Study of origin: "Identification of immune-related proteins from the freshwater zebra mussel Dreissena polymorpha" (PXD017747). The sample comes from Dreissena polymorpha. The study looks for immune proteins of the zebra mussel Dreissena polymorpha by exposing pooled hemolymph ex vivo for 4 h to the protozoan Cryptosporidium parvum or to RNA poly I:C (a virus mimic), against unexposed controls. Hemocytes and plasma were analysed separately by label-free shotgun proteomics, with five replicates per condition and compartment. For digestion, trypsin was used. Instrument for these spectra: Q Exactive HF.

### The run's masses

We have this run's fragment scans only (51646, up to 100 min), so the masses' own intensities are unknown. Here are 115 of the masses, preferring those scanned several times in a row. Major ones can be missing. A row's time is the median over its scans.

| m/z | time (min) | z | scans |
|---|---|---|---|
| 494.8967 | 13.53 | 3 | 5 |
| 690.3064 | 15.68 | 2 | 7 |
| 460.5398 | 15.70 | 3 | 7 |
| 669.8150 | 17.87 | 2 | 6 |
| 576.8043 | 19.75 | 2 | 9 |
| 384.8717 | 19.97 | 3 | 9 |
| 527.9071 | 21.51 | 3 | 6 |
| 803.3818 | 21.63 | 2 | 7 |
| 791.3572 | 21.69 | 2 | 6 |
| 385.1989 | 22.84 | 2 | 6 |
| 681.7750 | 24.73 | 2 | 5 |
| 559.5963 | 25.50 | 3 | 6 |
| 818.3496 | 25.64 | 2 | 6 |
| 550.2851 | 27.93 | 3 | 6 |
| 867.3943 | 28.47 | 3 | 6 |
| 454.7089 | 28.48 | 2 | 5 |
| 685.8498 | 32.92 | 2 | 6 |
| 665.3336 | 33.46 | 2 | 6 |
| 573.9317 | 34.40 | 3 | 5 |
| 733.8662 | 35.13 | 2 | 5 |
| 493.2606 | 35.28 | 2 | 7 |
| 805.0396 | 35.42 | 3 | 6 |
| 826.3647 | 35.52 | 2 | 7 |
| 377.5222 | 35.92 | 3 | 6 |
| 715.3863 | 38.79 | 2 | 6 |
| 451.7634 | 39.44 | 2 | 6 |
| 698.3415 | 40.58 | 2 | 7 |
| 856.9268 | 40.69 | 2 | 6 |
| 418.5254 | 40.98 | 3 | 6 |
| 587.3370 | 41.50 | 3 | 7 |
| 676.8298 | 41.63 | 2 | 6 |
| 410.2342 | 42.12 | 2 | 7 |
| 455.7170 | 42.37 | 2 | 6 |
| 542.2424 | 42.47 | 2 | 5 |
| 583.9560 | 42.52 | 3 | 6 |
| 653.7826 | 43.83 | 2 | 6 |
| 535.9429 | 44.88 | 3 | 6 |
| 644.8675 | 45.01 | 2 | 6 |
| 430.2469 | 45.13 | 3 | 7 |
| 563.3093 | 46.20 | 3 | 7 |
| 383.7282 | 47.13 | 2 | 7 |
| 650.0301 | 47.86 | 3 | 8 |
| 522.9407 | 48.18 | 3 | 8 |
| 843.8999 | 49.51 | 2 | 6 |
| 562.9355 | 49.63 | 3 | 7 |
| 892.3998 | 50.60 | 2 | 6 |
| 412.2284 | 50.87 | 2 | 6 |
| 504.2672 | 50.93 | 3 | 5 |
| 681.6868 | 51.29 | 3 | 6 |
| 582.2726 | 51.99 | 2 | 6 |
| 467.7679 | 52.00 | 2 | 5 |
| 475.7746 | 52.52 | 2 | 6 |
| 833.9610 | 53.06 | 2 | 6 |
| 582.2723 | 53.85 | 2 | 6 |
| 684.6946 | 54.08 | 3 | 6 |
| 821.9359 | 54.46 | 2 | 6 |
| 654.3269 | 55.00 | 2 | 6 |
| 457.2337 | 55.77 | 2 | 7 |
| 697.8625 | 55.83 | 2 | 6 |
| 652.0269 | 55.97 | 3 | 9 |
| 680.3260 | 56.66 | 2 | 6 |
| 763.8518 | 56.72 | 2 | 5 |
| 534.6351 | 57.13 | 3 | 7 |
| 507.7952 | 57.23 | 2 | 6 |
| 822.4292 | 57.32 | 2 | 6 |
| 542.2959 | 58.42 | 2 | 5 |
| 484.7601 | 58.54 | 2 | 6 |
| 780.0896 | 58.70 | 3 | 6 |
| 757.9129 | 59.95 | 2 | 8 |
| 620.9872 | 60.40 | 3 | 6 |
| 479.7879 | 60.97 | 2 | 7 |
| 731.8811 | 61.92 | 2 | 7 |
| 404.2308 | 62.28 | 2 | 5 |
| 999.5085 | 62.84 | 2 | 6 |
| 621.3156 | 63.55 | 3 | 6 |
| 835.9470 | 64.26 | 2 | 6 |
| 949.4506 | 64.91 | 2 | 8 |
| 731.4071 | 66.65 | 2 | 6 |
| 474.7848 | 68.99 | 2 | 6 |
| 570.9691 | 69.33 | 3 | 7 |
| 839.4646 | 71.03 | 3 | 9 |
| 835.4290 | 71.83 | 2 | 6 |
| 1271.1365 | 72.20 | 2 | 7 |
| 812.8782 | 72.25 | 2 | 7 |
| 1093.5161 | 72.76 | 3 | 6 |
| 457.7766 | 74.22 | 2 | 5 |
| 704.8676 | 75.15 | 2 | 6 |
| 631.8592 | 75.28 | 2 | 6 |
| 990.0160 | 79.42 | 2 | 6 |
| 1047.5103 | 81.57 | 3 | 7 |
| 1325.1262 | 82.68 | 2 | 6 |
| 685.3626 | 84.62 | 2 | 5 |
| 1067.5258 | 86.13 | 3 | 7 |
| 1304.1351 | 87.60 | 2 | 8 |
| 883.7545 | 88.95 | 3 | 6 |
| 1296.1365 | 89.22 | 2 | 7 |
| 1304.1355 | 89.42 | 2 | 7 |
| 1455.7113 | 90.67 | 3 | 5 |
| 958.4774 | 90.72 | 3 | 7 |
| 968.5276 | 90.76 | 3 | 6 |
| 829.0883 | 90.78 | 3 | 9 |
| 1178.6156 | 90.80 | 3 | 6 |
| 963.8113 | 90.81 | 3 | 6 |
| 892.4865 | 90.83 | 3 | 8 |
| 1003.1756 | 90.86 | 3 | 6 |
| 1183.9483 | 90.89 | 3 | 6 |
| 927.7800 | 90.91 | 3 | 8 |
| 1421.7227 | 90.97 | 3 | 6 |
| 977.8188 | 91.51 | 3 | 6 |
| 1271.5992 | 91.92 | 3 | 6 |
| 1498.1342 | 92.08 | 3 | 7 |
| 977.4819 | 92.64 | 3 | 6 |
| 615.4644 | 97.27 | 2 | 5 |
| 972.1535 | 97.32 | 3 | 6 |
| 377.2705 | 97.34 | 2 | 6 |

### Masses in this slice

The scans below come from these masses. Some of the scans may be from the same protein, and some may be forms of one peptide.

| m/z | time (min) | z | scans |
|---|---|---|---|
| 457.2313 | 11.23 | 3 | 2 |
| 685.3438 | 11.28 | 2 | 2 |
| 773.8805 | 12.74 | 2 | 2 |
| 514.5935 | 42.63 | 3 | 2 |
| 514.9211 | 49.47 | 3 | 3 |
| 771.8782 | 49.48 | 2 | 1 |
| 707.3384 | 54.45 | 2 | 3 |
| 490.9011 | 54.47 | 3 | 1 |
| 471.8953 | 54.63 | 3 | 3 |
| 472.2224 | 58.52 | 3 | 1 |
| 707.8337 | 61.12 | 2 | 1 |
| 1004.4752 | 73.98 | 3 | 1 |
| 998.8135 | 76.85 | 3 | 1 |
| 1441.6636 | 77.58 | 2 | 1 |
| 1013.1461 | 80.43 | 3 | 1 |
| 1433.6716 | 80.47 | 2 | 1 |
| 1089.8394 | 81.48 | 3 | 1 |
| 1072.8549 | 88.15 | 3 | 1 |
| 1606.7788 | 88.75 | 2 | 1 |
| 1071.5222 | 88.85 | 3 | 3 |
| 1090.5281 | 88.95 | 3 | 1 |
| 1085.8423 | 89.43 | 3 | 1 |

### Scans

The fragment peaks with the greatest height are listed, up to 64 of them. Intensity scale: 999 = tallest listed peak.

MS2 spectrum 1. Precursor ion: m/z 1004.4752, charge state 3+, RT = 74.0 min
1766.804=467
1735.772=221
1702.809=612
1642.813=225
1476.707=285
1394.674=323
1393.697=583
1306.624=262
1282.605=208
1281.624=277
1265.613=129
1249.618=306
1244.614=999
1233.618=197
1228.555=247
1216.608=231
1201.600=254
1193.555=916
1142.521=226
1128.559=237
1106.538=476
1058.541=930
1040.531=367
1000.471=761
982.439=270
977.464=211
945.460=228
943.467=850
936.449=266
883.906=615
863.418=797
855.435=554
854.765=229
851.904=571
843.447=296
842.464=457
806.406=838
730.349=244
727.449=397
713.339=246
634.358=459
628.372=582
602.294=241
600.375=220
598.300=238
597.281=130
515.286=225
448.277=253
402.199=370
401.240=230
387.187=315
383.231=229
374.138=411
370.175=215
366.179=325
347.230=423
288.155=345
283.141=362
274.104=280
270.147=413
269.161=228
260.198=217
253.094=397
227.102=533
Peaks accounted for: 260.198 -> y(2), 347.230 -> y(3), 448.277 -> y(4), 634.358 -> y(5), 806.406 -> y(7), 943.467 -> y(8), 1106.538 -> y(9), 1193.555 -> y(10), 597.281 -> y(10)²⁺, 1306.624 -> y(11), 1393.697 -> y(12), 1766.804 -> y(15), 883.906 -> y(15)²⁺, 402.199 -> b(4), 515.286 -> b(5), 628.372 -> b(6), 842.464 -> b(8), 1058.541 -> b(10), 1244.614 -> b(11), 1476.707 -> y(13)-CH4SO, 1702.809 -> y(15)-CH4SO, 851.904 -> y(15)-CH4SO²⁺, 269.161 -> b(3)-H2O, 270.147 -> b(3)-NH3, 1040.531 -> b(10)-H2O, 600.375 -> a(6), 227.102 -> int. PE, 274.104 -> int. TGD, 288.155 -> int. SLS, 374.138 -> int. PEM(ox), 387.187 -> int. TGDL
Best match: KTGDLIVDSEWPEM(ox)SLSYHGDWTSLK selected as M+1
ID confidence: 0.95
Protein: Vitellogenin domain-containing protein (DPMN_192633, A0A9D4BFA6)

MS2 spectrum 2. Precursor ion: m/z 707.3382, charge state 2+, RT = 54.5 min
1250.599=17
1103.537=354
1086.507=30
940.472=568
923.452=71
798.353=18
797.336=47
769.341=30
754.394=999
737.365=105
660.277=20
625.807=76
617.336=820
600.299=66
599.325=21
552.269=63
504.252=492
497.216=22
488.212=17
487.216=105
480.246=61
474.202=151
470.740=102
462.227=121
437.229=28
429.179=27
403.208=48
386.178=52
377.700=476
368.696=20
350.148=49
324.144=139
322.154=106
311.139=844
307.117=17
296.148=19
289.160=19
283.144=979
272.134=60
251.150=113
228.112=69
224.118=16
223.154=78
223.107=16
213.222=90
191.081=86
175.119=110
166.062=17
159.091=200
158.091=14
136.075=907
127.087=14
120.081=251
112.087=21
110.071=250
Peaks accounted for: 175.119 -> y(1), 289.160 -> y(2), 403.208 -> y(3), 504.252 -> y(4), 617.336 -> y(5), 754.394 -> y(6), 377.700 -> y(6)²⁺, 940.472 -> y(7), 470.740 -> y(7)²⁺, 1103.537 -> y(8), 552.269 -> y(8)²⁺, 1250.599 -> y(9), 625.807 -> y(9)²⁺, 311.139 -> b(2), 474.202 -> b(3), 660.277 -> b(4), 797.336 -> b(5), 158.091 -> y(1)-NH3, 272.134 -> y(2)-NH3, 386.178 -> y(3)-NH3, 599.325 -> y(5)-H2O, 737.365 -> y(6)-NH3, 368.696 -> y(6)-H2O²⁺, 923.452 -> y(7)-NH3, 462.227 -> y(7)-NH3²⁺, 1086.507 -> y(8)-NH3, 283.144 -> a(2), 769.341 -> a(5), 223.154 -> int. HL-CO, 251.150 -> int. HL, 296.148 -> int. WH-CO, 322.154 -> int. YW-CO, 324.144 -> int. WH, 350.148 -> int. YW, 437.229 -> int. WHL, 497.216 -> int. FYW, 110.071 -> imm(H), 112.087 -> imm(R-NH3), 120.081 -> imm(F), 136.075 -> imm(Y), 159.091 -> imm(W)
Best match: YFYWHLTNNR
ID confidence: 0.99
Protein: Vitellogenin domain-containing protein (DPMN_192633, A0A9D4BFA6)

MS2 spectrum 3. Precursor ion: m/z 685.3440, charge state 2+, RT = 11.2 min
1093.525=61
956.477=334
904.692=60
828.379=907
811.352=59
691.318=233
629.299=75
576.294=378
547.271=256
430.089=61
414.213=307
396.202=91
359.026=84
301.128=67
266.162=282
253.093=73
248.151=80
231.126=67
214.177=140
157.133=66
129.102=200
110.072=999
Peaks accounted for: 576.294 -> y(5), 691.318 -> y(6), 828.379 -> y(7), 956.477 -> y(8), 1093.525 -> y(9), 547.271 -> y(9)²⁺, 414.213 -> b(3), 811.352 -> y(7)-NH3, 396.202 -> b(3)-H2O, 253.093 -> int. HD, 266.162 -> int. HK, 301.128 -> int. YH, 110.072 -> imm(H)
Best match: IYHKHDVGNMR
ID confidence: 0.99
Protein: Vitellogenin domain-containing protein (DPMN_192633, A0A9D4BFA6)

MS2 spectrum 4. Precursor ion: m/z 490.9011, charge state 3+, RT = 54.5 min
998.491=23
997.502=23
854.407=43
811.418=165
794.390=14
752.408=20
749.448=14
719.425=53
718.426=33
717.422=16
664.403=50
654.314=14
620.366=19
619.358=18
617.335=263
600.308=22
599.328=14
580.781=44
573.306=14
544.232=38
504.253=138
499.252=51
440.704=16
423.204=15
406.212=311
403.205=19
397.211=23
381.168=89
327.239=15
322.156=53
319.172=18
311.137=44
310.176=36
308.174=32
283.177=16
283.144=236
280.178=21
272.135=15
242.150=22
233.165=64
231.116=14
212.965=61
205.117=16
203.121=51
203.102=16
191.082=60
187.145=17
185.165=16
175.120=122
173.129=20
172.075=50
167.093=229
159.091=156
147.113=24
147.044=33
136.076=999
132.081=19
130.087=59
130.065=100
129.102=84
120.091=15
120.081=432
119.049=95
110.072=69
Compared with scan 2, this peptide measures about 57.02 Da heavier. Shared peaks include that scan's b(2), y(1), y(3), y(4) and y(5). Shifted by that mass, divided by the ion's charge: that scan's y(6) to 811.418, y(6)²⁺ to 406.212, y(7) to 997.502, y(7)²⁺ to 499.252, y(8)²⁺ to 580.781.
Peaks accounted for: 175.120 -> y(1), 403.205 -> y(3), 504.253 -> y(4), 617.335 -> y(5), 811.418 -> y(6), 406.212 -> y(6)²⁺, 997.502 -> y(7), 499.252 -> y(7)²⁺, 580.781 -> y(8)²⁺, 654.314 -> y(9)²⁺, 311.137 -> b(2), 272.135 -> y(2)-NH3, 599.328 -> y(5)-H2O, 600.308 -> y(5)-NH3, 794.390 -> y(6)-NH3, 397.211 -> y(6)-H2O²⁺, 283.144 -> a(2), 280.178 -> int. H(cam)L-CO, 308.174 -> int. H(cam)L, 381.168 -> int. WH(cam), 544.232 -> int. YWH(cam), 110.072 -> imm(H), 120.081 -> imm(F), 136.076 -> imm(Y), 159.091 -> imm(W)
Best match: YFYWH(cam)LTNNR
ID confidence: 0.90
Protein: Vitellogenin domain-containing protein (DPMN_192633, A0A9D4BFA6)

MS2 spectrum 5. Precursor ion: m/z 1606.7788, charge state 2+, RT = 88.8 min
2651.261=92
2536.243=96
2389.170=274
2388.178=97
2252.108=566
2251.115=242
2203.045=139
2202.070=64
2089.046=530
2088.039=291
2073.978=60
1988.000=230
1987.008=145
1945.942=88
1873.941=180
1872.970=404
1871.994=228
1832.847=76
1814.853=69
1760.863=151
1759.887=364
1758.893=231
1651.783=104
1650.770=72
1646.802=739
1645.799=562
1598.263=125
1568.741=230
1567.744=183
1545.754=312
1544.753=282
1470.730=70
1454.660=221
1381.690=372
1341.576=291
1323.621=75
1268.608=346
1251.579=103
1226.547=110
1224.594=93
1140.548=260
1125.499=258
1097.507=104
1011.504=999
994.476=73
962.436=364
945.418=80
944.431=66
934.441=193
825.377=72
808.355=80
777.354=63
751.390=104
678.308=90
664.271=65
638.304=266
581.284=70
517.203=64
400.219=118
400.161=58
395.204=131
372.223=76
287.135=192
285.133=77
Peaks accounted for: 395.204 -> y(3), 581.284 -> y(4), 638.304 -> y(5), 751.390 -> y(6), 1011.504 -> y(8), 1140.548 -> y(9), 1268.608 -> y(10), 1381.690 -> y(11), 1544.753 -> y(12), 1645.799 -> y(13), 1758.893 -> y(14), 1987.008 -> y(16), 2088.039 -> y(17), 2251.115 -> y(18), 2388.178 -> y(19), 287.135 -> b(3), 400.219 -> b(4), 678.308 -> b(6), 825.377 -> b(7), 962.436 -> b(8), 1125.499 -> b(9), 1226.547 -> b(10), 1341.576 -> b(11), 1454.660 -> b(12), 1567.744 -> b(13), 994.476 -> y(8)-NH3, 1251.579 -> y(10)-NH3, 808.355 -> b(7)-NH3, 944.431 -> b(8)-H2O, 945.418 -> b(8)-NH3, 1650.770 -> b(14)-H2O, 372.223 -> a(4), 934.441 -> a(8), 1097.507 -> a(9), 1598.263 -> prec-NH3²⁺, 285.133 -> int. FH, 400.161 -> int. DFH, 517.203 -> int. HYTD, 1545.754 -> y(12) isotope, 1568.741 -> b(13) isotope, 1646.802 -> y(13) isotope, 1651.783 -> b(14)-H2O isotope, 1759.887 -> y(14) isotope, 1988.000 -> y(16) isotope, 2089.046 -> y(17) isotope, 2252.108 -> y(18) isotope
Best match: TANLYDFHYTDLITYLQEPYLGWGYR
ID confidence: 0.99
Protein: Vitellogenin domain-containing protein (DPMN_192633, A0A9D4BFA6)

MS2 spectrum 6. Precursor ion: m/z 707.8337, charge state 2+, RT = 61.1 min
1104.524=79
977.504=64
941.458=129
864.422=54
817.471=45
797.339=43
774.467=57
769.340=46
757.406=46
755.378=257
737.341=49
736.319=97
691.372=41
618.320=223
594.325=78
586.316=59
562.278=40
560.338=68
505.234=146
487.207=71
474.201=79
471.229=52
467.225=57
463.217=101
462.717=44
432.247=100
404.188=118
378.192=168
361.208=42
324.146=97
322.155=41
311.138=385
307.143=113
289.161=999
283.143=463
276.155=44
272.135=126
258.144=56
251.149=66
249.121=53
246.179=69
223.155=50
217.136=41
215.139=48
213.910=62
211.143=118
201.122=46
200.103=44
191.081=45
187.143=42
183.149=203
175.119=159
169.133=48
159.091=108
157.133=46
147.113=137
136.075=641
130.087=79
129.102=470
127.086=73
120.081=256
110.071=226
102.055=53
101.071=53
Compared with scan 2, this peptide measures about 0.99 Da heavier. Shared peaks include scan 2's b(2), b(3), b(5), y(1) and y(2). Shifted by that mass, divided by the ion's charge: that scan's y(4) to 505.234, y(5) to 618.320, y(6) to 755.378, y(6)²⁺ to 378.192, y(7) to 941.458.
Peaks accounted for: 175.119 -> y(1), 289.161 -> y(2), 404.188 -> y(3), 505.234 -> y(4), 618.320 -> y(5), 755.378 -> y(6), 378.192 -> y(6)²⁺, 941.458 -> y(7), 471.229 -> y(7)²⁺, 1104.524 -> y(8), 311.138 -> b(2), 474.201 -> b(3), 797.339 -> b(5), 272.135 -> y(2)-NH3, 462.717 -> y(7)-NH3²⁺, 283.143 -> a(2), 769.340 -> a(5), 187.143 -> int. LT-CO, 215.139 -> int. LT, 223.155 -> int. HL-CO, 251.149 -> int. HL, 324.146 -> int. WH, 467.225 -> int. HLTN(deam), 487.207 -> int. YWH, 110.071 -> imm(H), 120.081 -> imm(F), 136.075 -> imm(Y), 159.091 -> imm(W)
Best match: YFYWHLTN(deam)NR
ID confidence: 0.99
Protein: Vitellogenin domain-containing protein (DPMN_192633, A0A9D4BFA6)

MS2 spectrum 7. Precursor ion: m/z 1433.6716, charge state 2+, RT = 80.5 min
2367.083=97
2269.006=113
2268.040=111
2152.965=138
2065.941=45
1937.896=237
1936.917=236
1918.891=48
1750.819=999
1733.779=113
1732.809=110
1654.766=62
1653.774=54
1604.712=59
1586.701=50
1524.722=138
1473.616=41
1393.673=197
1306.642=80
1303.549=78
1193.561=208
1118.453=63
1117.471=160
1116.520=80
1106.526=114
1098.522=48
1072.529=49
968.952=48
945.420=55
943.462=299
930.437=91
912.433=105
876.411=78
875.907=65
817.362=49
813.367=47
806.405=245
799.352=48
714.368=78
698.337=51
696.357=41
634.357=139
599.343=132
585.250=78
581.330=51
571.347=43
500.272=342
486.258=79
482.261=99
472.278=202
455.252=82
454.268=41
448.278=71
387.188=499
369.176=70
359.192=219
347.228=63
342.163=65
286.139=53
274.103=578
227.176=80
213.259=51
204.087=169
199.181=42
Peaks accounted for: 347.228 -> y(3), 448.278 -> y(4), 634.357 -> y(5), 806.405 -> y(7), 943.462 -> y(8), 1106.526 -> y(9), 1193.561 -> y(10), 1306.642 -> y(11), 1393.673 -> y(12), 1524.722 -> y(13), 1653.774 -> y(14), 1750.819 -> y(15), 875.907 -> y(15)²⁺, 1936.917 -> y(16), 968.952 -> y(16)²⁺, 2065.941 -> y(17), 2152.965 -> y(18), 2367.083 -> y(20), 274.103 -> b(3), 387.188 -> b(4), 500.272 -> b(5), 599.343 -> b(6), 714.368 -> b(7), 930.437 -> b(9), 1116.520 -> b(10), 1732.809 -> y(15)-H2O, 1733.779 -> y(15)-NH3, 1918.891 -> y(16)-H2O, 369.176 -> b(4)-H2O, 482.261 -> b(5)-H2O, 581.330 -> b(6)-H2O, 696.357 -> b(7)-H2O, 912.433 -> b(9)-H2O, 1098.522 -> b(10)-H2O, 359.192 -> a(4), 472.278 -> a(5), 571.347 -> a(6), 199.181 -> int. LI-CO, 227.176 -> int. LI, 286.139 -> int. GDL, 876.411 -> y(15)²⁺ isotope, 1654.766 -> y(14) isotope
Best match: TGDLIVDSEWPEMSLSYHGDWTSLK
ID confidence: 0.99
Protein: Vitellogenin domain-containing protein (DPMN_192633, A0A9D4BFA6)

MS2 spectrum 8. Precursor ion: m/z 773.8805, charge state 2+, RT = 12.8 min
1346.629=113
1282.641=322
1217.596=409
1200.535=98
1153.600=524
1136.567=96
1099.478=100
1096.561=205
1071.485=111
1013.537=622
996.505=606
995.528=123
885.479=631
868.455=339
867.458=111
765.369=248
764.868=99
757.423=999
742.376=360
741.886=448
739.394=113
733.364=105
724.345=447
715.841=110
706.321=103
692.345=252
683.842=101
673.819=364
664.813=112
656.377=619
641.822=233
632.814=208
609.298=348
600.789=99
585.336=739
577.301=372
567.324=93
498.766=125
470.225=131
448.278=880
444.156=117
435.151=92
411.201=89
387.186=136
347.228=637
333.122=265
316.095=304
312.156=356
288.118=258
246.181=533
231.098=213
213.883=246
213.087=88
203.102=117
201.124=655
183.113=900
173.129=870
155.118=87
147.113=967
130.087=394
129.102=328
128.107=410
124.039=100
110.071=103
Peaks accounted for: 147.113 -> y(1), 246.181 -> y(2), 347.228 -> y(3), 448.278 -> y(4), 585.336 -> y(5), 656.377 -> y(6), 757.423 -> y(7), 885.479 -> y(8), 1013.537 -> y(9), 1217.596 -> y(11), 609.298 -> y(11)²⁺, 1346.629 -> y(12), 673.819 -> y(12)²⁺, 724.345 -> y(13)²⁺, 201.124 -> b(2), 387.186 -> b(4), 1099.478 -> b(10), 1200.535 -> b(11), 129.102 -> y(1)-H2O, 130.087 -> y(1)-NH3, 567.324 -> y(5)-H2O, 867.458 -> y(8)-H2O, 868.455 -> y(8)-NH3, 995.528 -> y(9)-H2O, 996.505 -> y(9)-NH3, 498.766 -> y(9)-NH3²⁺, 1153.600 -> y(11)-CH4SO, 577.301 -> y(11)-CH4SO²⁺, 600.789 -> y(11)-NH3²⁺, 1282.641 -> y(12)-CH4SO, 641.822 -> y(12)-CH4SO²⁺, 664.813 -> y(12)-H2O²⁺, 692.345 -> y(13)-CH4SO²⁺, 715.841 -> y(13)-NH3²⁺, 183.113 -> b(2)-H2O, 312.156 -> b(3)-H2O, 470.225 -> b(5)-CH4SO, 173.129 -> a(2), 1071.485 -> a(10), 741.886 -> prec-CH4SO²⁺, 764.868 -> prec-H2O²⁺, 765.369 -> prec-NH3²⁺, 203.102 -> int. TT, 213.087 -> int. TE-H2O, 231.098 -> int. TE, 288.118 -> int. TEG, 333.122 -> int. GM(ox)Q, 411.201 -> int. TAHT, 435.151 -> int. TEGM(ox), 110.071 -> imm(H)
Best match: VTEGM(ox)QQTAHTTVK
ID confidence: 0.99
Protein: Vitellogenin domain-containing protein (DPMN_192633, A0A9D4BFA6)

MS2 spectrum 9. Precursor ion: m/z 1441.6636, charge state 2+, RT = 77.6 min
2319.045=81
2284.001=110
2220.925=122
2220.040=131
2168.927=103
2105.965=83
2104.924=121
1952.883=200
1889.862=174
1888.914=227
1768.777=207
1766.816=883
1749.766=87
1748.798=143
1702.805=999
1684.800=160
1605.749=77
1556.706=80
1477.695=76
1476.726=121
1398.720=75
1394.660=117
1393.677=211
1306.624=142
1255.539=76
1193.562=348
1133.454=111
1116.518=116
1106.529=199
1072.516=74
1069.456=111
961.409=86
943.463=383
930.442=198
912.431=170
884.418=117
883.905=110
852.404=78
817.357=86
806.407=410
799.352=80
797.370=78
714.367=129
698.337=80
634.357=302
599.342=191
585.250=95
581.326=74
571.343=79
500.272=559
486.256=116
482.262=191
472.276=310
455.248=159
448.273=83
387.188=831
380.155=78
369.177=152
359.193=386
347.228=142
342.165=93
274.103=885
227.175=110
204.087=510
Compared with scan 7, the neutral mass is about 15.98 Da heavier. Shared peaks include scan 7's y(4), y(5), y(7), y(8), y(9), y(10), y(11) and y(12). Shifted by that mass, divided by the ion's charge: that scan's y(15) to 1766.816, y(15)²⁺ to 883.905, y(16) to 1952.883.
Peaks accounted for: 347.228 -> y(3), 448.273 -> y(4), 634.357 -> y(5), 806.407 -> y(7), 943.463 -> y(8), 1106.529 -> y(9), 1193.562 -> y(10), 1306.624 -> y(11), 1393.677 -> y(12), 1766.816 -> y(15), 883.905 -> y(15)²⁺, 1952.883 -> y(16), 2284.001 -> y(19), 274.103 -> b(3), 387.188 -> b(4), 500.272 -> b(5), 599.342 -> b(6), 714.367 -> b(7), 930.442 -> b(9), 1116.518 -> b(10), 1605.749 -> y(14)-CH4SO, 1702.805 -> y(15)-CH4SO, 1748.798 -> y(15)-H2O, 1749.766 -> y(15)-NH3, 2319.045 -> y(20)-CH4SO, 369.177 -> b(4)-H2O, 482.262 -> b(5)-H2O, 581.326 -> b(6)-H2O, 912.431 -> b(9)-H2O, 359.193 -> a(4), 472.276 -> a(5), 571.343 -> a(6), 227.175 -> int. LI
Best match: TGDLIVDSEWPEM(ox)SLSYHGDWTSLK
ID confidence: 0.99
Protein: Vitellogenin domain-containing protein (DPMN_192633, A0A9D4BFA6)

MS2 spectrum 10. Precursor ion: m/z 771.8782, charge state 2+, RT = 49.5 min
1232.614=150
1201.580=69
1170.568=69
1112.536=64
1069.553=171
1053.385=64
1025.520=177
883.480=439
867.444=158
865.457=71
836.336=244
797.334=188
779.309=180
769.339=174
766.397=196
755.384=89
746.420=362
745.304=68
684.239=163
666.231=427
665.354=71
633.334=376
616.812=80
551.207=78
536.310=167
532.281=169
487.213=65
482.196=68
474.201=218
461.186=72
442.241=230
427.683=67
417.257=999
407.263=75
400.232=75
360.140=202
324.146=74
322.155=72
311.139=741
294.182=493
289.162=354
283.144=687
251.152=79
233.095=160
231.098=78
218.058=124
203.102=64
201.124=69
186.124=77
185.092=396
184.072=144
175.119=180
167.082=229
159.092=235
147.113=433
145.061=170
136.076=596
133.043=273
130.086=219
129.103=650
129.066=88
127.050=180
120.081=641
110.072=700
Relative to scan 6, this peptide measures about 128.09 Da heavier. The peaks in common include that scan's b(2), b(3) and b(5). Shifted by that mass: that scan's y(2) to 417.257 (y(3) here), y(3) to 532.281 (y(4) here), y(4) to 633.334 (y(5) here), y(5) to 746.420 (y(6) here), y(6) to 883.480 (y(7) here).
Peaks accounted for: 147.113 -> y(1), 417.257 -> y(3), 532.281 -> y(4), 633.334 -> y(5), 746.420 -> y(6), 883.480 -> y(7), 442.241 -> y(7)²⁺, 1069.553 -> y(8), 1232.614 -> y(9), 616.812 -> y(9)²⁺, 311.139 -> b(2), 474.201 -> b(3), 797.334 -> b(5), 129.103 -> y(1)-H2O, 130.086 -> y(1)-NH3, 400.232 -> y(3)-NH3, 865.457 -> y(7)-H2O, 283.144 -> a(2), 251.152 -> int. HL, 324.146 -> int. WH, 110.072 -> imm(H), 120.081 -> imm(F), 136.076 -> imm(Y), 159.092 -> imm(W)
Best match: YFYWHLTN(deam)NRK
ID confidence: 0.99
Protein: Vitellogenin domain-containing protein (DPMN_192633, A0A9D4BFA6)

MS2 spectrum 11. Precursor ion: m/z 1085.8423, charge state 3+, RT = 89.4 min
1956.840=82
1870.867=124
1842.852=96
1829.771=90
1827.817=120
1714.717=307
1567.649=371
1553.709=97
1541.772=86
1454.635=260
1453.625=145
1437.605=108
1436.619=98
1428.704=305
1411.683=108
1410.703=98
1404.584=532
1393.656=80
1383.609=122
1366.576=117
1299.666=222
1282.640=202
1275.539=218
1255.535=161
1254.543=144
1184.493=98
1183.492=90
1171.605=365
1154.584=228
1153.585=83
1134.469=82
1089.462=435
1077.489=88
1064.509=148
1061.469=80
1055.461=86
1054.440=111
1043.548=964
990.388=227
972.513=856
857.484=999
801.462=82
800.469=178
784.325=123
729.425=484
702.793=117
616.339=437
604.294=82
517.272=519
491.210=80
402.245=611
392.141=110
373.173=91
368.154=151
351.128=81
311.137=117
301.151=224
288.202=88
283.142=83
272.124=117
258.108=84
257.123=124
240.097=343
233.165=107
Peaks accounted for: 288.202 -> y(2), 402.245 -> y(3), 517.272 -> y(4), 616.339 -> y(5), 729.425 -> y(6), 800.469 -> y(7), 857.484 -> y(8), 972.513 -> y(9), 1043.548 -> y(10), 1171.605 -> y(11), 1299.666 -> y(12), 1428.704 -> y(13), 272.124 -> b(3), 373.173 -> b(4), 990.388 -> b(8), 1089.462 -> b(9), 1275.539 -> b(10), 1404.584 -> b(11), 702.793 -> b(11)²⁺, 1567.649 -> b(12), 784.325 -> b(12)²⁺, 1714.717 -> b(13), 1956.840 -> b(15), 1153.585 -> y(11)-H2O, 1154.584 -> y(11)-NH3, 1282.640 -> y(12)-NH3, 1410.703 -> y(13)-H2O, 1411.683 -> y(13)-NH3, 1255.535 -> b(21)-NH3²⁺, 1061.469 -> a(9), 240.097 -> int. EQ-H2O, 257.123 -> int. QQ, 258.108 -> int. EQ, 283.142 -> int. YF-CO, 311.137 -> int. YF
Best match: DGVTW(ox)YDHVWEYFIEQQADGALVDNLR
ID confidence: 0.55
Runners-up: DGVTWYDH(ox)VWEYFIEQQADGALVDNLR (prob. 0.15)
The doubt is over which residue is modified.
Protein: Vitellogenin domain-containing protein (DPMN_192633, A0A9D4BFA6), if the peptide is right

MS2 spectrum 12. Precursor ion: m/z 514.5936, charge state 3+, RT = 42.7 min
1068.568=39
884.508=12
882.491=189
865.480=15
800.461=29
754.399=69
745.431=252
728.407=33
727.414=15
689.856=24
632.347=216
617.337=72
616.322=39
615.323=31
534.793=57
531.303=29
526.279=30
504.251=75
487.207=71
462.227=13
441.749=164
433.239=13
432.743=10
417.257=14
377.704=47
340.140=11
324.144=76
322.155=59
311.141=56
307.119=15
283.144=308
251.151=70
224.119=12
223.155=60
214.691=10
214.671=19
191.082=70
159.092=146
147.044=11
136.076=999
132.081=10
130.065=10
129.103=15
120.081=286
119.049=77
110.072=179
Compared with scan 10, the neutral mass is about 0.98 Da lighter. Recurring here: scan 10's b(2) and y(3). Shifted by that mass, divided by the ion's charge: scan 10's y(4) to 531.303, y(5) to 632.347, y(6) to 745.431, y(7) to 882.491, y(7)²⁺ to 441.749.
Peaks accounted for: 417.257 -> y(3), 531.303 -> y(4), 632.347 -> y(5), 745.431 -> y(6), 882.491 -> y(7), 441.749 -> y(7)²⁺, 1068.568 -> y(8), 534.793 -> y(8)²⁺, 616.322 -> y(9)²⁺, 689.856 -> y(10)²⁺, 311.141 -> b(2), 129.103 -> y(1)-H2O, 615.323 -> y(5)-NH3, 727.414 -> y(6)-H2O, 728.407 -> y(6)-NH3, 432.743 -> y(7)-H2O²⁺, 433.239 -> y(7)-NH3²⁺, 526.279 -> y(8)-NH3²⁺, 283.144 -> a(2), 223.155 -> int. HL-CO, 251.151 -> int. HL, 324.144 -> int. WH, 487.207 -> int. YWH, 110.072 -> imm(H), 120.081 -> imm(F), 136.076 -> imm(Y), 159.092 -> imm(W)
Best match: YFYWHLTNNRK
ID confidence: 0.99
Protein: Vitellogenin domain-containing protein (DPMN_192633, A0A9D4BFA6)

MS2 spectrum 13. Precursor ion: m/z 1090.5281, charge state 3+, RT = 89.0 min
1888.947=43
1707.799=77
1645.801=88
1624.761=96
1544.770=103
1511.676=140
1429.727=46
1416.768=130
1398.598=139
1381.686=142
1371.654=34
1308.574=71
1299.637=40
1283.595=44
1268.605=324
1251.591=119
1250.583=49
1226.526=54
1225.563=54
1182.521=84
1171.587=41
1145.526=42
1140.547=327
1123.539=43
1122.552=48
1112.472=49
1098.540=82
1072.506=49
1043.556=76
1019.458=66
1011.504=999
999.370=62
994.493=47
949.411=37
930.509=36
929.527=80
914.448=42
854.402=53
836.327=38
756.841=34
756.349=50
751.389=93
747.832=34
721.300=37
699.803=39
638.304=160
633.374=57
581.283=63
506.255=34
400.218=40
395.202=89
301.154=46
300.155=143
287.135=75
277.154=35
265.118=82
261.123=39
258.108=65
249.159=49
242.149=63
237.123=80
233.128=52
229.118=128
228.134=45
Peaks accounted for: no ion series assigned
Best match: unknown

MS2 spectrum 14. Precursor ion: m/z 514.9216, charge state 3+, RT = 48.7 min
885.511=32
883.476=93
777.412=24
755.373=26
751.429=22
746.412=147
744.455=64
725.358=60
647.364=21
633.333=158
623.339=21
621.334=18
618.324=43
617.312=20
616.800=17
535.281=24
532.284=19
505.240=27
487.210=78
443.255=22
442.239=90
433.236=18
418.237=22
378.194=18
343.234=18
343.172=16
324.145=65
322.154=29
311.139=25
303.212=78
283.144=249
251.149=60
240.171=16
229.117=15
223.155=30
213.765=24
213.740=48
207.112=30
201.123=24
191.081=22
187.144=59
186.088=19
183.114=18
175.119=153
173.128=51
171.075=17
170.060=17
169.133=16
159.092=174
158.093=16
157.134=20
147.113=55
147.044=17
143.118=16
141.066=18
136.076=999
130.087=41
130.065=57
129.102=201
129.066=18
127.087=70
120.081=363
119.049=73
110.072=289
Same neutral mass as scan 10, at another charge. A modification may sit on another residue here, which would move the fragments between the two sites. Recurring here: that scan's b(2), y(1), y(4), y(5), y(6), y(7) and y(7)²⁺.
Peaks accounted for: 147.113 -> y(1), 303.212 -> y(2), 418.237 -> y(3), 532.284 -> y(4), 633.333 -> y(5), 746.412 -> y(6), 883.476 -> y(7), 442.239 -> y(7)²⁺, 535.281 -> y(8)²⁺, 311.139 -> b(2), 129.102 -> y(1)-H2O, 130.087 -> y(1)-NH3, 433.236 -> y(7)-H2O²⁺, 283.144 -> a(2), 223.155 -> int. HL-CO, 251.149 -> int. HL, 324.145 -> int. WH, 487.210 -> int. YWH, 110.072 -> imm(H), 120.081 -> imm(F), 136.076 -> imm(Y), 159.092 -> imm(W)
Best match: YFYWHLTNN(deam)RK
ID confidence: 0.95
Protein: Vitellogenin domain-containing protein (DPMN_192633, A0A9D4BFA6)

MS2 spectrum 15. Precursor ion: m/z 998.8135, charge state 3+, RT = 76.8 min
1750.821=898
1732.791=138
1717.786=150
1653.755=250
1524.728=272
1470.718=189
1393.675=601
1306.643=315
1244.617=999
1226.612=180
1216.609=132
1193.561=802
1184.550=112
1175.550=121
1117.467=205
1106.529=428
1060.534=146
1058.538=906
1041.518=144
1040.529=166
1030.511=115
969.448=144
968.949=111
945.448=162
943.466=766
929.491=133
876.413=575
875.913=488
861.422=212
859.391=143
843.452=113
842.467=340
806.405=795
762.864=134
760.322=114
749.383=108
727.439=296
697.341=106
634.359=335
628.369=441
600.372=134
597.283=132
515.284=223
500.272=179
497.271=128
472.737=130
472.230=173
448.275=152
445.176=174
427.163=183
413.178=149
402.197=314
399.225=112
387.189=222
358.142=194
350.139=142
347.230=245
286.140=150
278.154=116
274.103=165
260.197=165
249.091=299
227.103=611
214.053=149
Against scan 7, the neutral mass is about 128.09 Da heavier. Recurring here: that scan's y(10), y(11), y(12), y(13), y(14), y(15), y(15)²⁺ and y(16)²⁺. Shifted by that mass: scan 7's b(3) to 402.197 (b(4) here), b(4) to 515.284 (b(5) here), b(5) to 628.369 (b(6) here), b(6) to 727.439 (b(7) here), b(7) to 842.467 (b(8) here).
Peaks accounted for: 260.197 -> y(2), 347.230 -> y(3), 448.275 -> y(4), 634.359 -> y(5), 749.383 -> y(6), 806.405 -> y(7), 943.466 -> y(8), 1106.529 -> y(9), 1193.561 -> y(10), 597.283 -> y(10)²⁺, 1306.643 -> y(11), 1393.675 -> y(12), 697.341 -> y(12)²⁺, 1524.728 -> y(13), 762.864 -> y(13)²⁺, 1653.755 -> y(14), 1750.821 -> y(15), 875.913 -> y(15)²⁺, 968.949 -> y(16)²⁺, 402.197 -> b(4), 515.284 -> b(5), 628.369 -> b(6), 727.439 -> b(7), 842.467 -> b(8), 929.491 -> b(9), 1058.538 -> b(10), 1244.617 -> b(11), 1470.718 -> b(13), 1175.550 -> y(10)-H2O, 1732.791 -> y(15)-H2O, 497.271 -> b(5)-H2O, 1040.529 -> b(10)-H2O, 1041.518 -> b(10)-NH3, 1226.612 -> b(11)-H2O, 600.372 -> a(6), 227.103 -> int. PE, 274.103 -> int. TGD, 286.140 -> int. GDL, 358.142 -> int. PEM, 387.189 -> int. TGDL, 399.225 -> int. GDLI, 445.176 -> int. PEMS, 876.413 -> y(15)²⁺ isotope, 969.448 -> y(16)²⁺ isotope
Best match: KTGDLIVDSEWPEMSLSYHGDWTSLK
ID confidence: 0.99
Protein: Vitellogenin domain-containing protein (DPMN_192633, A0A9D4BFA6)

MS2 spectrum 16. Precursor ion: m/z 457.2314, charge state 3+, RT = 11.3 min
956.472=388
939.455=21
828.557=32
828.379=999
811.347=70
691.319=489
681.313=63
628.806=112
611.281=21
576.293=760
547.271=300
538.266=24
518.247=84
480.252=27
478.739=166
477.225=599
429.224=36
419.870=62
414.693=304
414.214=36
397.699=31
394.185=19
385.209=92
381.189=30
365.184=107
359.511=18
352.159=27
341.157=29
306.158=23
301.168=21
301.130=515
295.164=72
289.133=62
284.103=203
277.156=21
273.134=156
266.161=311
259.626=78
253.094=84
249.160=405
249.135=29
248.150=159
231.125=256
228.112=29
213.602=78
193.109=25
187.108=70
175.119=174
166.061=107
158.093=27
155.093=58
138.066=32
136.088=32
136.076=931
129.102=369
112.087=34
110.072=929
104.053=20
Same neutral mass as scan 3, at another charge and at about the same time. Shared peaks include scan 3's b(3), y(5), y(6), y(7), y(8) and y(9)²⁺.
Peaks accounted for: 175.119 -> y(1), 306.158 -> y(2), 477.225 -> y(4), 576.293 -> y(5), 691.319 -> y(6), 828.379 -> y(7), 414.693 -> y(7)²⁺, 956.472 -> y(8), 478.739 -> y(8)²⁺, 547.271 -> y(9)²⁺, 365.184 -> y(9)³⁺, 628.806 -> y(10)²⁺, 277.156 -> b(2), 414.214 -> b(3), 397.699 -> b(6)²⁺, 158.093 -> y(1)-NH3, 289.133 -> y(2)-NH3, 811.347 -> y(7)-NH3, 939.455 -> y(8)-NH3, 538.266 -> y(9)-H2O²⁺, 249.160 -> a(2), 253.094 -> int. HD, 266.161 -> int. HK, 273.134 -> int. YH-CO, 301.130 -> int. YH, 352.159 -> int. HDV, 381.189 -> int. KHD, 429.224 -> int. YHK, 518.247 -> int. HKHD, 104.053 -> imm(M), 110.072 -> imm(H), 112.087 -> imm(R-NH3), 136.076 -> imm(Y)
Best match: IYHKHDVGNMR
ID confidence: 0.99
Protein: Vitellogenin domain-containing protein (DPMN_192633, A0A9D4BFA6)

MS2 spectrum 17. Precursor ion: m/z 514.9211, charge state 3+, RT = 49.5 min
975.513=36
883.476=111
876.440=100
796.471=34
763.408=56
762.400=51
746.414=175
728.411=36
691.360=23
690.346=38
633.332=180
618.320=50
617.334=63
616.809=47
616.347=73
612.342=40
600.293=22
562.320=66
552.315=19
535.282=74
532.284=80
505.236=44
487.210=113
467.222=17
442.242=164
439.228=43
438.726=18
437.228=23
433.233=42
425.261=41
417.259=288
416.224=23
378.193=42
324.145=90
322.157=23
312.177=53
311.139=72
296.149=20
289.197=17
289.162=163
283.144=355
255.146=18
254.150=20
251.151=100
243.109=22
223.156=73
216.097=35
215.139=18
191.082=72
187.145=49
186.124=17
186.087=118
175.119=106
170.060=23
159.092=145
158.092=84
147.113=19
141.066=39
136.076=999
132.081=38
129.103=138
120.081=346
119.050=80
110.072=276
The same neutral mass as scan 10, in a different charge state and at about the same time. Shared peaks include scan 10's y(1), y(3), y(4), y(5), y(6), y(7), y(7)²⁺ and y(9)²⁺.
Peaks accounted for: 147.113 -> y(1), 417.259 -> y(3), 532.284 -> y(4), 633.332 -> y(5), 746.414 -> y(6), 883.476 -> y(7), 442.242 -> y(7)²⁺, 535.282 -> y(8)²⁺, 616.809 -> y(9)²⁺, 690.346 -> y(10)²⁺, 311.139 -> b(2), 129.103 -> y(1)-H2O, 728.411 -> y(6)-H2O, 433.233 -> y(7)-H2O²⁺, 283.144 -> a(2), 187.145 -> int. LT-CO, 215.139 -> int. LT, 223.156 -> int. HL-CO, 251.151 -> int. HL, 296.149 -> int. WH-CO, 324.145 -> int. WH, 437.228 -> int. WHL, 467.222 -> int. HLTN(deam), 487.210 -> int. YWH, 600.293 -> int. YWHL, 110.072 -> imm(H), 120.081 -> imm(F), 136.076 -> imm(Y), 159.092 -> imm(W)
Best match: YFYWHLTN(deam)NRK
ID confidence: 0.98
Protein: Vitellogenin domain-containing protein (DPMN_192633, A0A9D4BFA6)

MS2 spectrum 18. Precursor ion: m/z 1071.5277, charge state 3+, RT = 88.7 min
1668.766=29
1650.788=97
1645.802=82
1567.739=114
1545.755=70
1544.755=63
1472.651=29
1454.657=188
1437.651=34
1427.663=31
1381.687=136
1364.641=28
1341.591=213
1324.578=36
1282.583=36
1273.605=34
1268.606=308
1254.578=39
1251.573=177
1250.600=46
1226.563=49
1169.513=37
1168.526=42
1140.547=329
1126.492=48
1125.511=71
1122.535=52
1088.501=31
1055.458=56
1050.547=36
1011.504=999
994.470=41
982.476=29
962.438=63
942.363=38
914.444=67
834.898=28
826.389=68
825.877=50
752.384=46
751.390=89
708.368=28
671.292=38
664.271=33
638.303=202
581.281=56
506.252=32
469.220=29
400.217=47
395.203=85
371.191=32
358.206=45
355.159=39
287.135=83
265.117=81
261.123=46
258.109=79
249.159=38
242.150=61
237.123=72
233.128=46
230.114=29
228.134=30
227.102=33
The same neutral mass as scan 5, in a different charge state and at about the same time. Shared peaks include that scan's y(5), y(6), y(8), y(9), y(10), y(11), y(12) and y(13).
Peaks accounted for: 395.203 -> y(3), 581.281 -> y(4), 638.303 -> y(5), 751.390 -> y(6), 914.444 -> y(7), 1011.504 -> y(8), 506.252 -> y(8)²⁺, 1140.547 -> y(9), 1268.606 -> y(10), 1381.687 -> y(11), 1544.755 -> y(12), 1645.802 -> y(13), 287.135 -> b(3), 400.217 -> b(4), 962.438 -> b(8), 1125.511 -> b(9), 1226.563 -> b(10), 1341.591 -> b(11), 671.292 -> b(11)²⁺, 1454.657 -> b(12), 1567.739 -> b(13), 1668.766 -> b(14), 834.898 -> b(14)²⁺, 994.470 -> y(8)-NH3, 1122.535 -> y(9)-H2O, 1250.600 -> y(10)-H2O, 1251.573 -> y(10)-NH3, 1437.651 -> b(12)-NH3, 1650.788 -> b(14)-H2O, 826.389 -> b(14)-NH3²⁺, 227.102 -> int. EP, 228.134 -> int. NL, 230.114 -> int. QE-CO, 233.128 -> int. PY-CO, 237.123 -> int. YT-CO, 242.150 -> int. LQ, 258.109 -> int. QE, 261.123 -> int. PY, 265.117 -> int. YT, 355.159 -> int. QEP, 371.191 -> int. LQE, 1545.755 -> y(12) isotope
Best match: TANLYDFHYTDLITYLQEPYLGWGYR
ID confidence: 0.90
Protein: Vitellogenin domain-containing protein (DPMN_192633, A0A9D4BFA6)

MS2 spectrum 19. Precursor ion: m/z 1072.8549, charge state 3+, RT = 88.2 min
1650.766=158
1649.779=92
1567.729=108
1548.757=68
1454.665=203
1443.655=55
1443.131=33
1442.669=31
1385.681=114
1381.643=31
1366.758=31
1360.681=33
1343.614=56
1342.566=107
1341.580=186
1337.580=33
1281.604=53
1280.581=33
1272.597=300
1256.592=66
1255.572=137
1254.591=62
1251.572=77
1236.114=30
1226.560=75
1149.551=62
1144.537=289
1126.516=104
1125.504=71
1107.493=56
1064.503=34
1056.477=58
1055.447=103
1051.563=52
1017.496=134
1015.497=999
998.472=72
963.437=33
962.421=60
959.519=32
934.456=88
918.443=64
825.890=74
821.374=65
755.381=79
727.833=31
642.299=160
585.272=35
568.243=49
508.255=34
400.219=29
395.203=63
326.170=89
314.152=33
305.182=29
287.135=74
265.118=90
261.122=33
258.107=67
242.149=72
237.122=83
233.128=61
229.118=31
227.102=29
Compared with scan 18, this peptide measures about 3.98 Da heavier. The peaks in common include scan 18's b(4), b(8), b(9), b(10), b(11), b(12), b(13) and y(3). Shifted by that mass: that scan's y(4) to 585.272, y(5) to 642.299, y(6) to 755.381, y(7) to 918.443, y(8) to 1015.497.
Peaks accounted for: 395.203 -> y(3), 585.272 -> y(4), 642.299 -> y(5), 755.381 -> y(6), 918.443 -> y(7), 1015.497 -> y(8), 508.255 -> y(8)²⁺, 1144.537 -> y(9), 1272.597 -> y(10), 1385.681 -> y(11), 1548.757 -> y(12), 1649.779 -> y(13), 287.135 -> b(3), 400.219 -> b(4), 962.421 -> b(8), 1125.504 -> b(9), 1226.560 -> b(10), 1341.580 -> b(11), 1454.665 -> b(12), 727.833 -> b(12)²⁺, 1567.729 -> b(13), 568.243 -> y(4)-NH3, 998.472 -> y(8)-NH3, 1126.516 -> y(9)-H2O, 1254.591 -> y(10)-H2O, 1255.572 -> y(10)-NH3, 1107.493 -> b(9)-H2O, 1650.766 -> b(14)-H2O, 825.890 -> b(14)-H2O²⁺, 227.102 -> int. EP, 229.118 -> int. DL, 233.128 -> int. PY-CO, 237.122 -> int. YT-CO, 242.149 -> int. LQ, 258.107 -> int. QE, 261.122 -> int. PY, 265.118 -> int. YT
Best match: TANLYDFHYTDLITYLQEPYLGW(kyn)GYR
ID confidence: 0.90
Protein: Vitellogenin domain-containing protein (DPMN_192633, A0A9D4BFA6)

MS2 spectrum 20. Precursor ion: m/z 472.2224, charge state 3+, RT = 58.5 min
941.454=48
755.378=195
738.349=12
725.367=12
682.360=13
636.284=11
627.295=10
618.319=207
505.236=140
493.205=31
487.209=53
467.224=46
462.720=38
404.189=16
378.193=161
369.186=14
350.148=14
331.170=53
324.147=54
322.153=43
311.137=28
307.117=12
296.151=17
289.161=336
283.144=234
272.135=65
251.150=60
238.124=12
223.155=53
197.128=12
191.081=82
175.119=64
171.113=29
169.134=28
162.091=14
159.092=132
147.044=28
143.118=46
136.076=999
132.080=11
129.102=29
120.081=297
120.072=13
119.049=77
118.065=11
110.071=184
Same neutral mass as scan 6, in a different charge state, but 3 min earlier. Shared peaks include scan 6's y(1), y(2), y(3), y(4), y(5), y(6), y(6)²⁺ and y(7).
Peaks accounted for: 175.119 -> y(1), 289.161 -> y(2), 404.189 -> y(3), 505.236 -> y(4), 618.319 -> y(5), 755.378 -> y(6), 378.193 -> y(6)²⁺, 941.454 -> y(7), 311.137 -> b(2), 272.135 -> y(2)-NH3, 738.349 -> y(6)-NH3, 369.186 -> y(6)-H2O²⁺, 462.720 -> y(7)-NH3²⁺, 283.144 -> a(2), 223.155 -> int. HL-CO, 251.150 -> int. HL, 296.151 -> int. WH-CO, 322.153 -> int. YW-CO, 324.147 -> int. WH, 350.148 -> int. YW, 467.224 -> int. HLTN(deam), 487.209 -> int. YWH, 110.071 -> imm(H), 120.081 -> imm(F), 136.076 -> imm(Y), 159.092 -> imm(W)
Best match: YFYWHLTN(deam)NR
ID confidence: 0.99
Protein: Vitellogenin domain-containing protein (DPMN_192633, A0A9D4BFA6)

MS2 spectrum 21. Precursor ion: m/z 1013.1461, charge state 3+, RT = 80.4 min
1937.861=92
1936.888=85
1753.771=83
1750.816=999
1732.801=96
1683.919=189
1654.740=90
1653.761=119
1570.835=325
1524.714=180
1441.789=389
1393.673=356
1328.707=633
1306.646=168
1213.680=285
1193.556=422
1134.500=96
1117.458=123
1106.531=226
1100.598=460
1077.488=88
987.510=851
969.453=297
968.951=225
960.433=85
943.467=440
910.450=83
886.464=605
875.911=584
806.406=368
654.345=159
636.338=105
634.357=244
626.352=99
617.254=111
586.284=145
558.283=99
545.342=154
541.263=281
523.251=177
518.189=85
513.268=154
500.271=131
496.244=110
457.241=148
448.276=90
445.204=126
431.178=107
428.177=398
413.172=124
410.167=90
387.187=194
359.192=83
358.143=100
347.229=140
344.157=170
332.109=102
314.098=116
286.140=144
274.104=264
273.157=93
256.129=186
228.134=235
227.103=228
Against scan 15, the neutral mass is about 43.00 Da heavier. Recurring here: scan 15's y(10), y(11), y(12), y(13), y(14), y(15), y(15)²⁺ and y(16)²⁺. Shifted by that mass: scan 15's b(4) to 445.204, b(5) to 558.283.
Peaks accounted for: 347.229 -> y(3), 448.276 -> y(4), 634.357 -> y(5), 806.406 -> y(7), 943.467 -> y(8), 1106.531 -> y(9), 1193.556 -> y(10), 1306.646 -> y(11), 1393.673 -> y(12), 1524.714 -> y(13), 1653.761 -> y(14), 1750.816 -> y(15), 875.911 -> y(15)²⁺, 1936.888 -> y(16), 968.951 -> y(16)²⁺, 1134.500 -> y(19)²⁺, 273.157 -> b(2), 445.204 -> b(4), 558.283 -> b(5), 1732.801 -> y(15)-H2O, 960.433 -> y(16)-NH3²⁺, 256.129 -> b(2)-NH3, 428.177 -> b(4)-NH3, 541.263 -> b(5)-NH3, 654.345 -> b(6)-NH3, 227.103 -> int. PE, 274.104 -> int. TGD, 286.140 -> int. GDL, 314.098 -> int. DSE-H2O, 332.109 -> int. DSE, 358.143 -> int. PEM, 387.187 -> int. TGDL, 431.178 -> int. VDSE, 518.189 -> int. DSEW, 969.453 -> y(16)²⁺ isotope
Best match: K(carb)TGDLIVDSEWPEMSLSYHGDWTSLK
ID confidence: 0.55
Runners-up: (carb)-KTGDLIVDSEWPEMSLSYHGDWTSLK (prob. 0.30)
The doubt is over which residue is modified.
Protein: Vitellogenin domain-containing protein (DPMN_192633, A0A9D4BFA6)

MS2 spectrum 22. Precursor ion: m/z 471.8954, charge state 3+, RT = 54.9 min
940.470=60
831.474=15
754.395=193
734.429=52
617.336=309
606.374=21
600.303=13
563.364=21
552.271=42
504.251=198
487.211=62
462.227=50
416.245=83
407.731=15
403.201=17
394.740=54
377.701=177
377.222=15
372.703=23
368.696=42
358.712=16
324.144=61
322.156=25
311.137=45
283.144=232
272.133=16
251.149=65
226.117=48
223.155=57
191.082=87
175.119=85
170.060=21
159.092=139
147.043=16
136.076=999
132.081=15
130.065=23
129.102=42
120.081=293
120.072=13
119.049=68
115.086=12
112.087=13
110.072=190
The same neutral mass as scan 2, in a different charge state and at about the same time. Shared peaks include that scan's y(1), y(3), y(4), y(5), y(6), y(6)²⁺, y(7) and y(8)²⁺.
Peaks accounted for: 175.119 -> y(1), 403.201 -> y(3), 504.251 -> y(4), 617.336 -> y(5), 754.395 -> y(6), 377.701 -> y(6)²⁺, 940.470 -> y(7), 552.271 -> y(8)²⁺, 311.137 -> b(2), 272.133 -> y(2)-NH3, 600.303 -> y(5)-NH3, 368.696 -> y(6)-H2O²⁺, 462.227 -> y(7)-NH3²⁺, 283.144 -> a(2), 223.155 -> int. HL-CO, 251.149 -> int. HL, 324.144 -> int. WH, 487.211 -> int. YWH, 110.072 -> imm(H), 112.087 -> imm(R-NH3), 120.081 -> imm(F), 136.076 -> imm(Y), 159.092 -> imm(W)
Best match: YFYWHLTNNR
ID confidence: 0.99
Protein: Vitellogenin domain-containing protein (DPMN_192633, A0A9D4BFA6)

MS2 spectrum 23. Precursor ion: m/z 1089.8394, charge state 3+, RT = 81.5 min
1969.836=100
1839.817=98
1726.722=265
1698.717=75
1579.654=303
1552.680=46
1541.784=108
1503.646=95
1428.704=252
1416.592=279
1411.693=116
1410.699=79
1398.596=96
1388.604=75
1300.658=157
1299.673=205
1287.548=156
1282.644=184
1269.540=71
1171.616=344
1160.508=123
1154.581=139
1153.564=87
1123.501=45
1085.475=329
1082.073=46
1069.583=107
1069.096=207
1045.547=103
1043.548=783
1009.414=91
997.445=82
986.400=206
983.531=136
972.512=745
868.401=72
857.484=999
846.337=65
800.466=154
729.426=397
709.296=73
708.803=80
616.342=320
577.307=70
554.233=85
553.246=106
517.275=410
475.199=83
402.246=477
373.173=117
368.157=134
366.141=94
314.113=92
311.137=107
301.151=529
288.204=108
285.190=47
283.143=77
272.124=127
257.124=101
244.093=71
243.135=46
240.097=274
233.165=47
Peaks accounted for: 288.204 -> y(2), 402.246 -> y(3), 517.275 -> y(4), 616.342 -> y(5), 729.426 -> y(6), 800.466 -> y(7), 857.484 -> y(8), 972.512 -> y(9), 1043.548 -> y(10), 1171.616 -> y(11), 1299.673 -> y(12), 1428.704 -> y(13), 1541.784 -> y(14), 272.124 -> b(3), 1287.548 -> b(10), 1416.592 -> b(11), 708.803 -> b(11)²⁺, 1579.654 -> b(12), 1726.722 -> b(13), 1839.817 -> b(14), 1154.581 -> y(11)-NH3, 577.307 -> y(11)-H2O²⁺, 1282.644 -> y(12)-NH3, 1410.699 -> y(13)-H2O, 1411.693 -> y(13)-NH3, 1269.540 -> b(10)-H2O, 1698.717 -> a(13), 243.135 -> int. IE, 244.093 -> int. ADG, 257.124 -> int. QQ
Best match: DGVT(fo)WYDHVWEYFIEQQADGALVDNLR
ID confidence: 0.25
Protein: Vitellogenin domain-containing protein (DPMN_192633, A0A9D4BFA6), if the peptide is right

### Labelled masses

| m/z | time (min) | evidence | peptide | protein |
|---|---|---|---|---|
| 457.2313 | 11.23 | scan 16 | IYHKHDVGNMR | Vitellogenin domain-containing protein (A0A9D4BFA6) |
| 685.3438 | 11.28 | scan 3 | IYHKHDVGNMR | Vitellogenin domain-containing protein (A0A9D4BFA6) |
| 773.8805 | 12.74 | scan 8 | VTEGM(ox)QQTAHTTVK | Vitellogenin domain-containing protein (A0A9D4BFA6) |
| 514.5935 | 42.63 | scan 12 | YFYWHLTNNRK | Vitellogenin domain-containing protein (A0A9D4BFA6) |
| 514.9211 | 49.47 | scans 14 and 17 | YFYWHLTN(deam)NRK | Vitellogenin domain-containing protein (A0A9D4BFA6) |
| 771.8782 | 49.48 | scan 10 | YFYWHLTN(deam)NRK | Vitellogenin domain-containing protein (A0A9D4BFA6) |
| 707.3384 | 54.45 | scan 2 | YFYWHLTNNR | Vitellogenin domain-containing protein (A0A9D4BFA6) |
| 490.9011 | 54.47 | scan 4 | YFYWH(cam)LTNNR | Vitellogenin domain-containing protein (A0A9D4BFA6) |
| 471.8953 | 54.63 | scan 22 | YFYWHLTNNR | Vitellogenin domain-containing protein (A0A9D4BFA6) |
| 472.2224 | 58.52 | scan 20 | YFYWHLTN(deam)NR | Vitellogenin domain-containing protein (A0A9D4BFA6) |
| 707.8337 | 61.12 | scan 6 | YFYWHLTN(deam)NR | Vitellogenin domain-containing protein (A0A9D4BFA6) |
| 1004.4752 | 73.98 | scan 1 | KTGDLIVDSEWPEM(ox)SLSYHGDWTSLK selected as M+1 | Vitellogenin domain-containing protein (A0A9D4BFA6) |
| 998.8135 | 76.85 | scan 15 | KTGDLIVDSEWPEMSLSYHGDWTSLK | Vitellogenin domain-containing protein (A0A9D4BFA6) |
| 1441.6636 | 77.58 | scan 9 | TGDLIVDSEWPEM(ox)SLSYHGDWTSLK | Vitellogenin domain-containing protein (A0A9D4BFA6) |
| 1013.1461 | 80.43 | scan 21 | K(carb)TGDLIVDSEWPEMSLSYHGDWTSLK (site uncertain) | Vitellogenin domain-containing protein (A0A9D4BFA6) |
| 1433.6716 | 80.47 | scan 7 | TGDLIVDSEWPEMSLSYHGDWTSLK | Vitellogenin domain-containing protein (A0A9D4BFA6) |
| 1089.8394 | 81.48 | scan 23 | DGVT(fo)WYDHVWEYFIEQQADGALVDNLR (only a guess) | Vitellogenin domain-containing protein (A0A9D4BFA6), if the peptide is right |
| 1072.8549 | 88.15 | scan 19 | TANLYDFHYTDLITYLQEPYLGW(kyn)GYR | Vitellogenin domain-containing protein (A0A9D4BFA6) |
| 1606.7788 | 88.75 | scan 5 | TANLYDFHYTDLITYLQEPYLGWGYR | Vitellogenin domain-containing protein (A0A9D4BFA6) |
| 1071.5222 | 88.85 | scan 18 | TANLYDFHYTDLITYLQEPYLGWGYR | Vitellogenin domain-containing protein (A0A9D4BFA6) |
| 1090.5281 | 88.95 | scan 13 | unlabelled | - |
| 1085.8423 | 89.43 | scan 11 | DGVTW(ox)YDHVWEYFIEQQADGALVDNLR (uncertain) | Vitellogenin domain-containing protein (A0A9D4BFA6), if the peptide is right |

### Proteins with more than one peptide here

- Scans 1, 2, 3, 4, 5, 6, 7, 8, 9, 10, 12, 14, 15, 16, 17, 18, 19, 20, 21 and 22: 7 peptides of Vitellogenin domain-containing protein (DPMN_192633, A0A9D4BFA6). These scans cover residues 1117-1189 and 1264-1277 of its 1555 residues. Scans 11 and 23 may belong here too.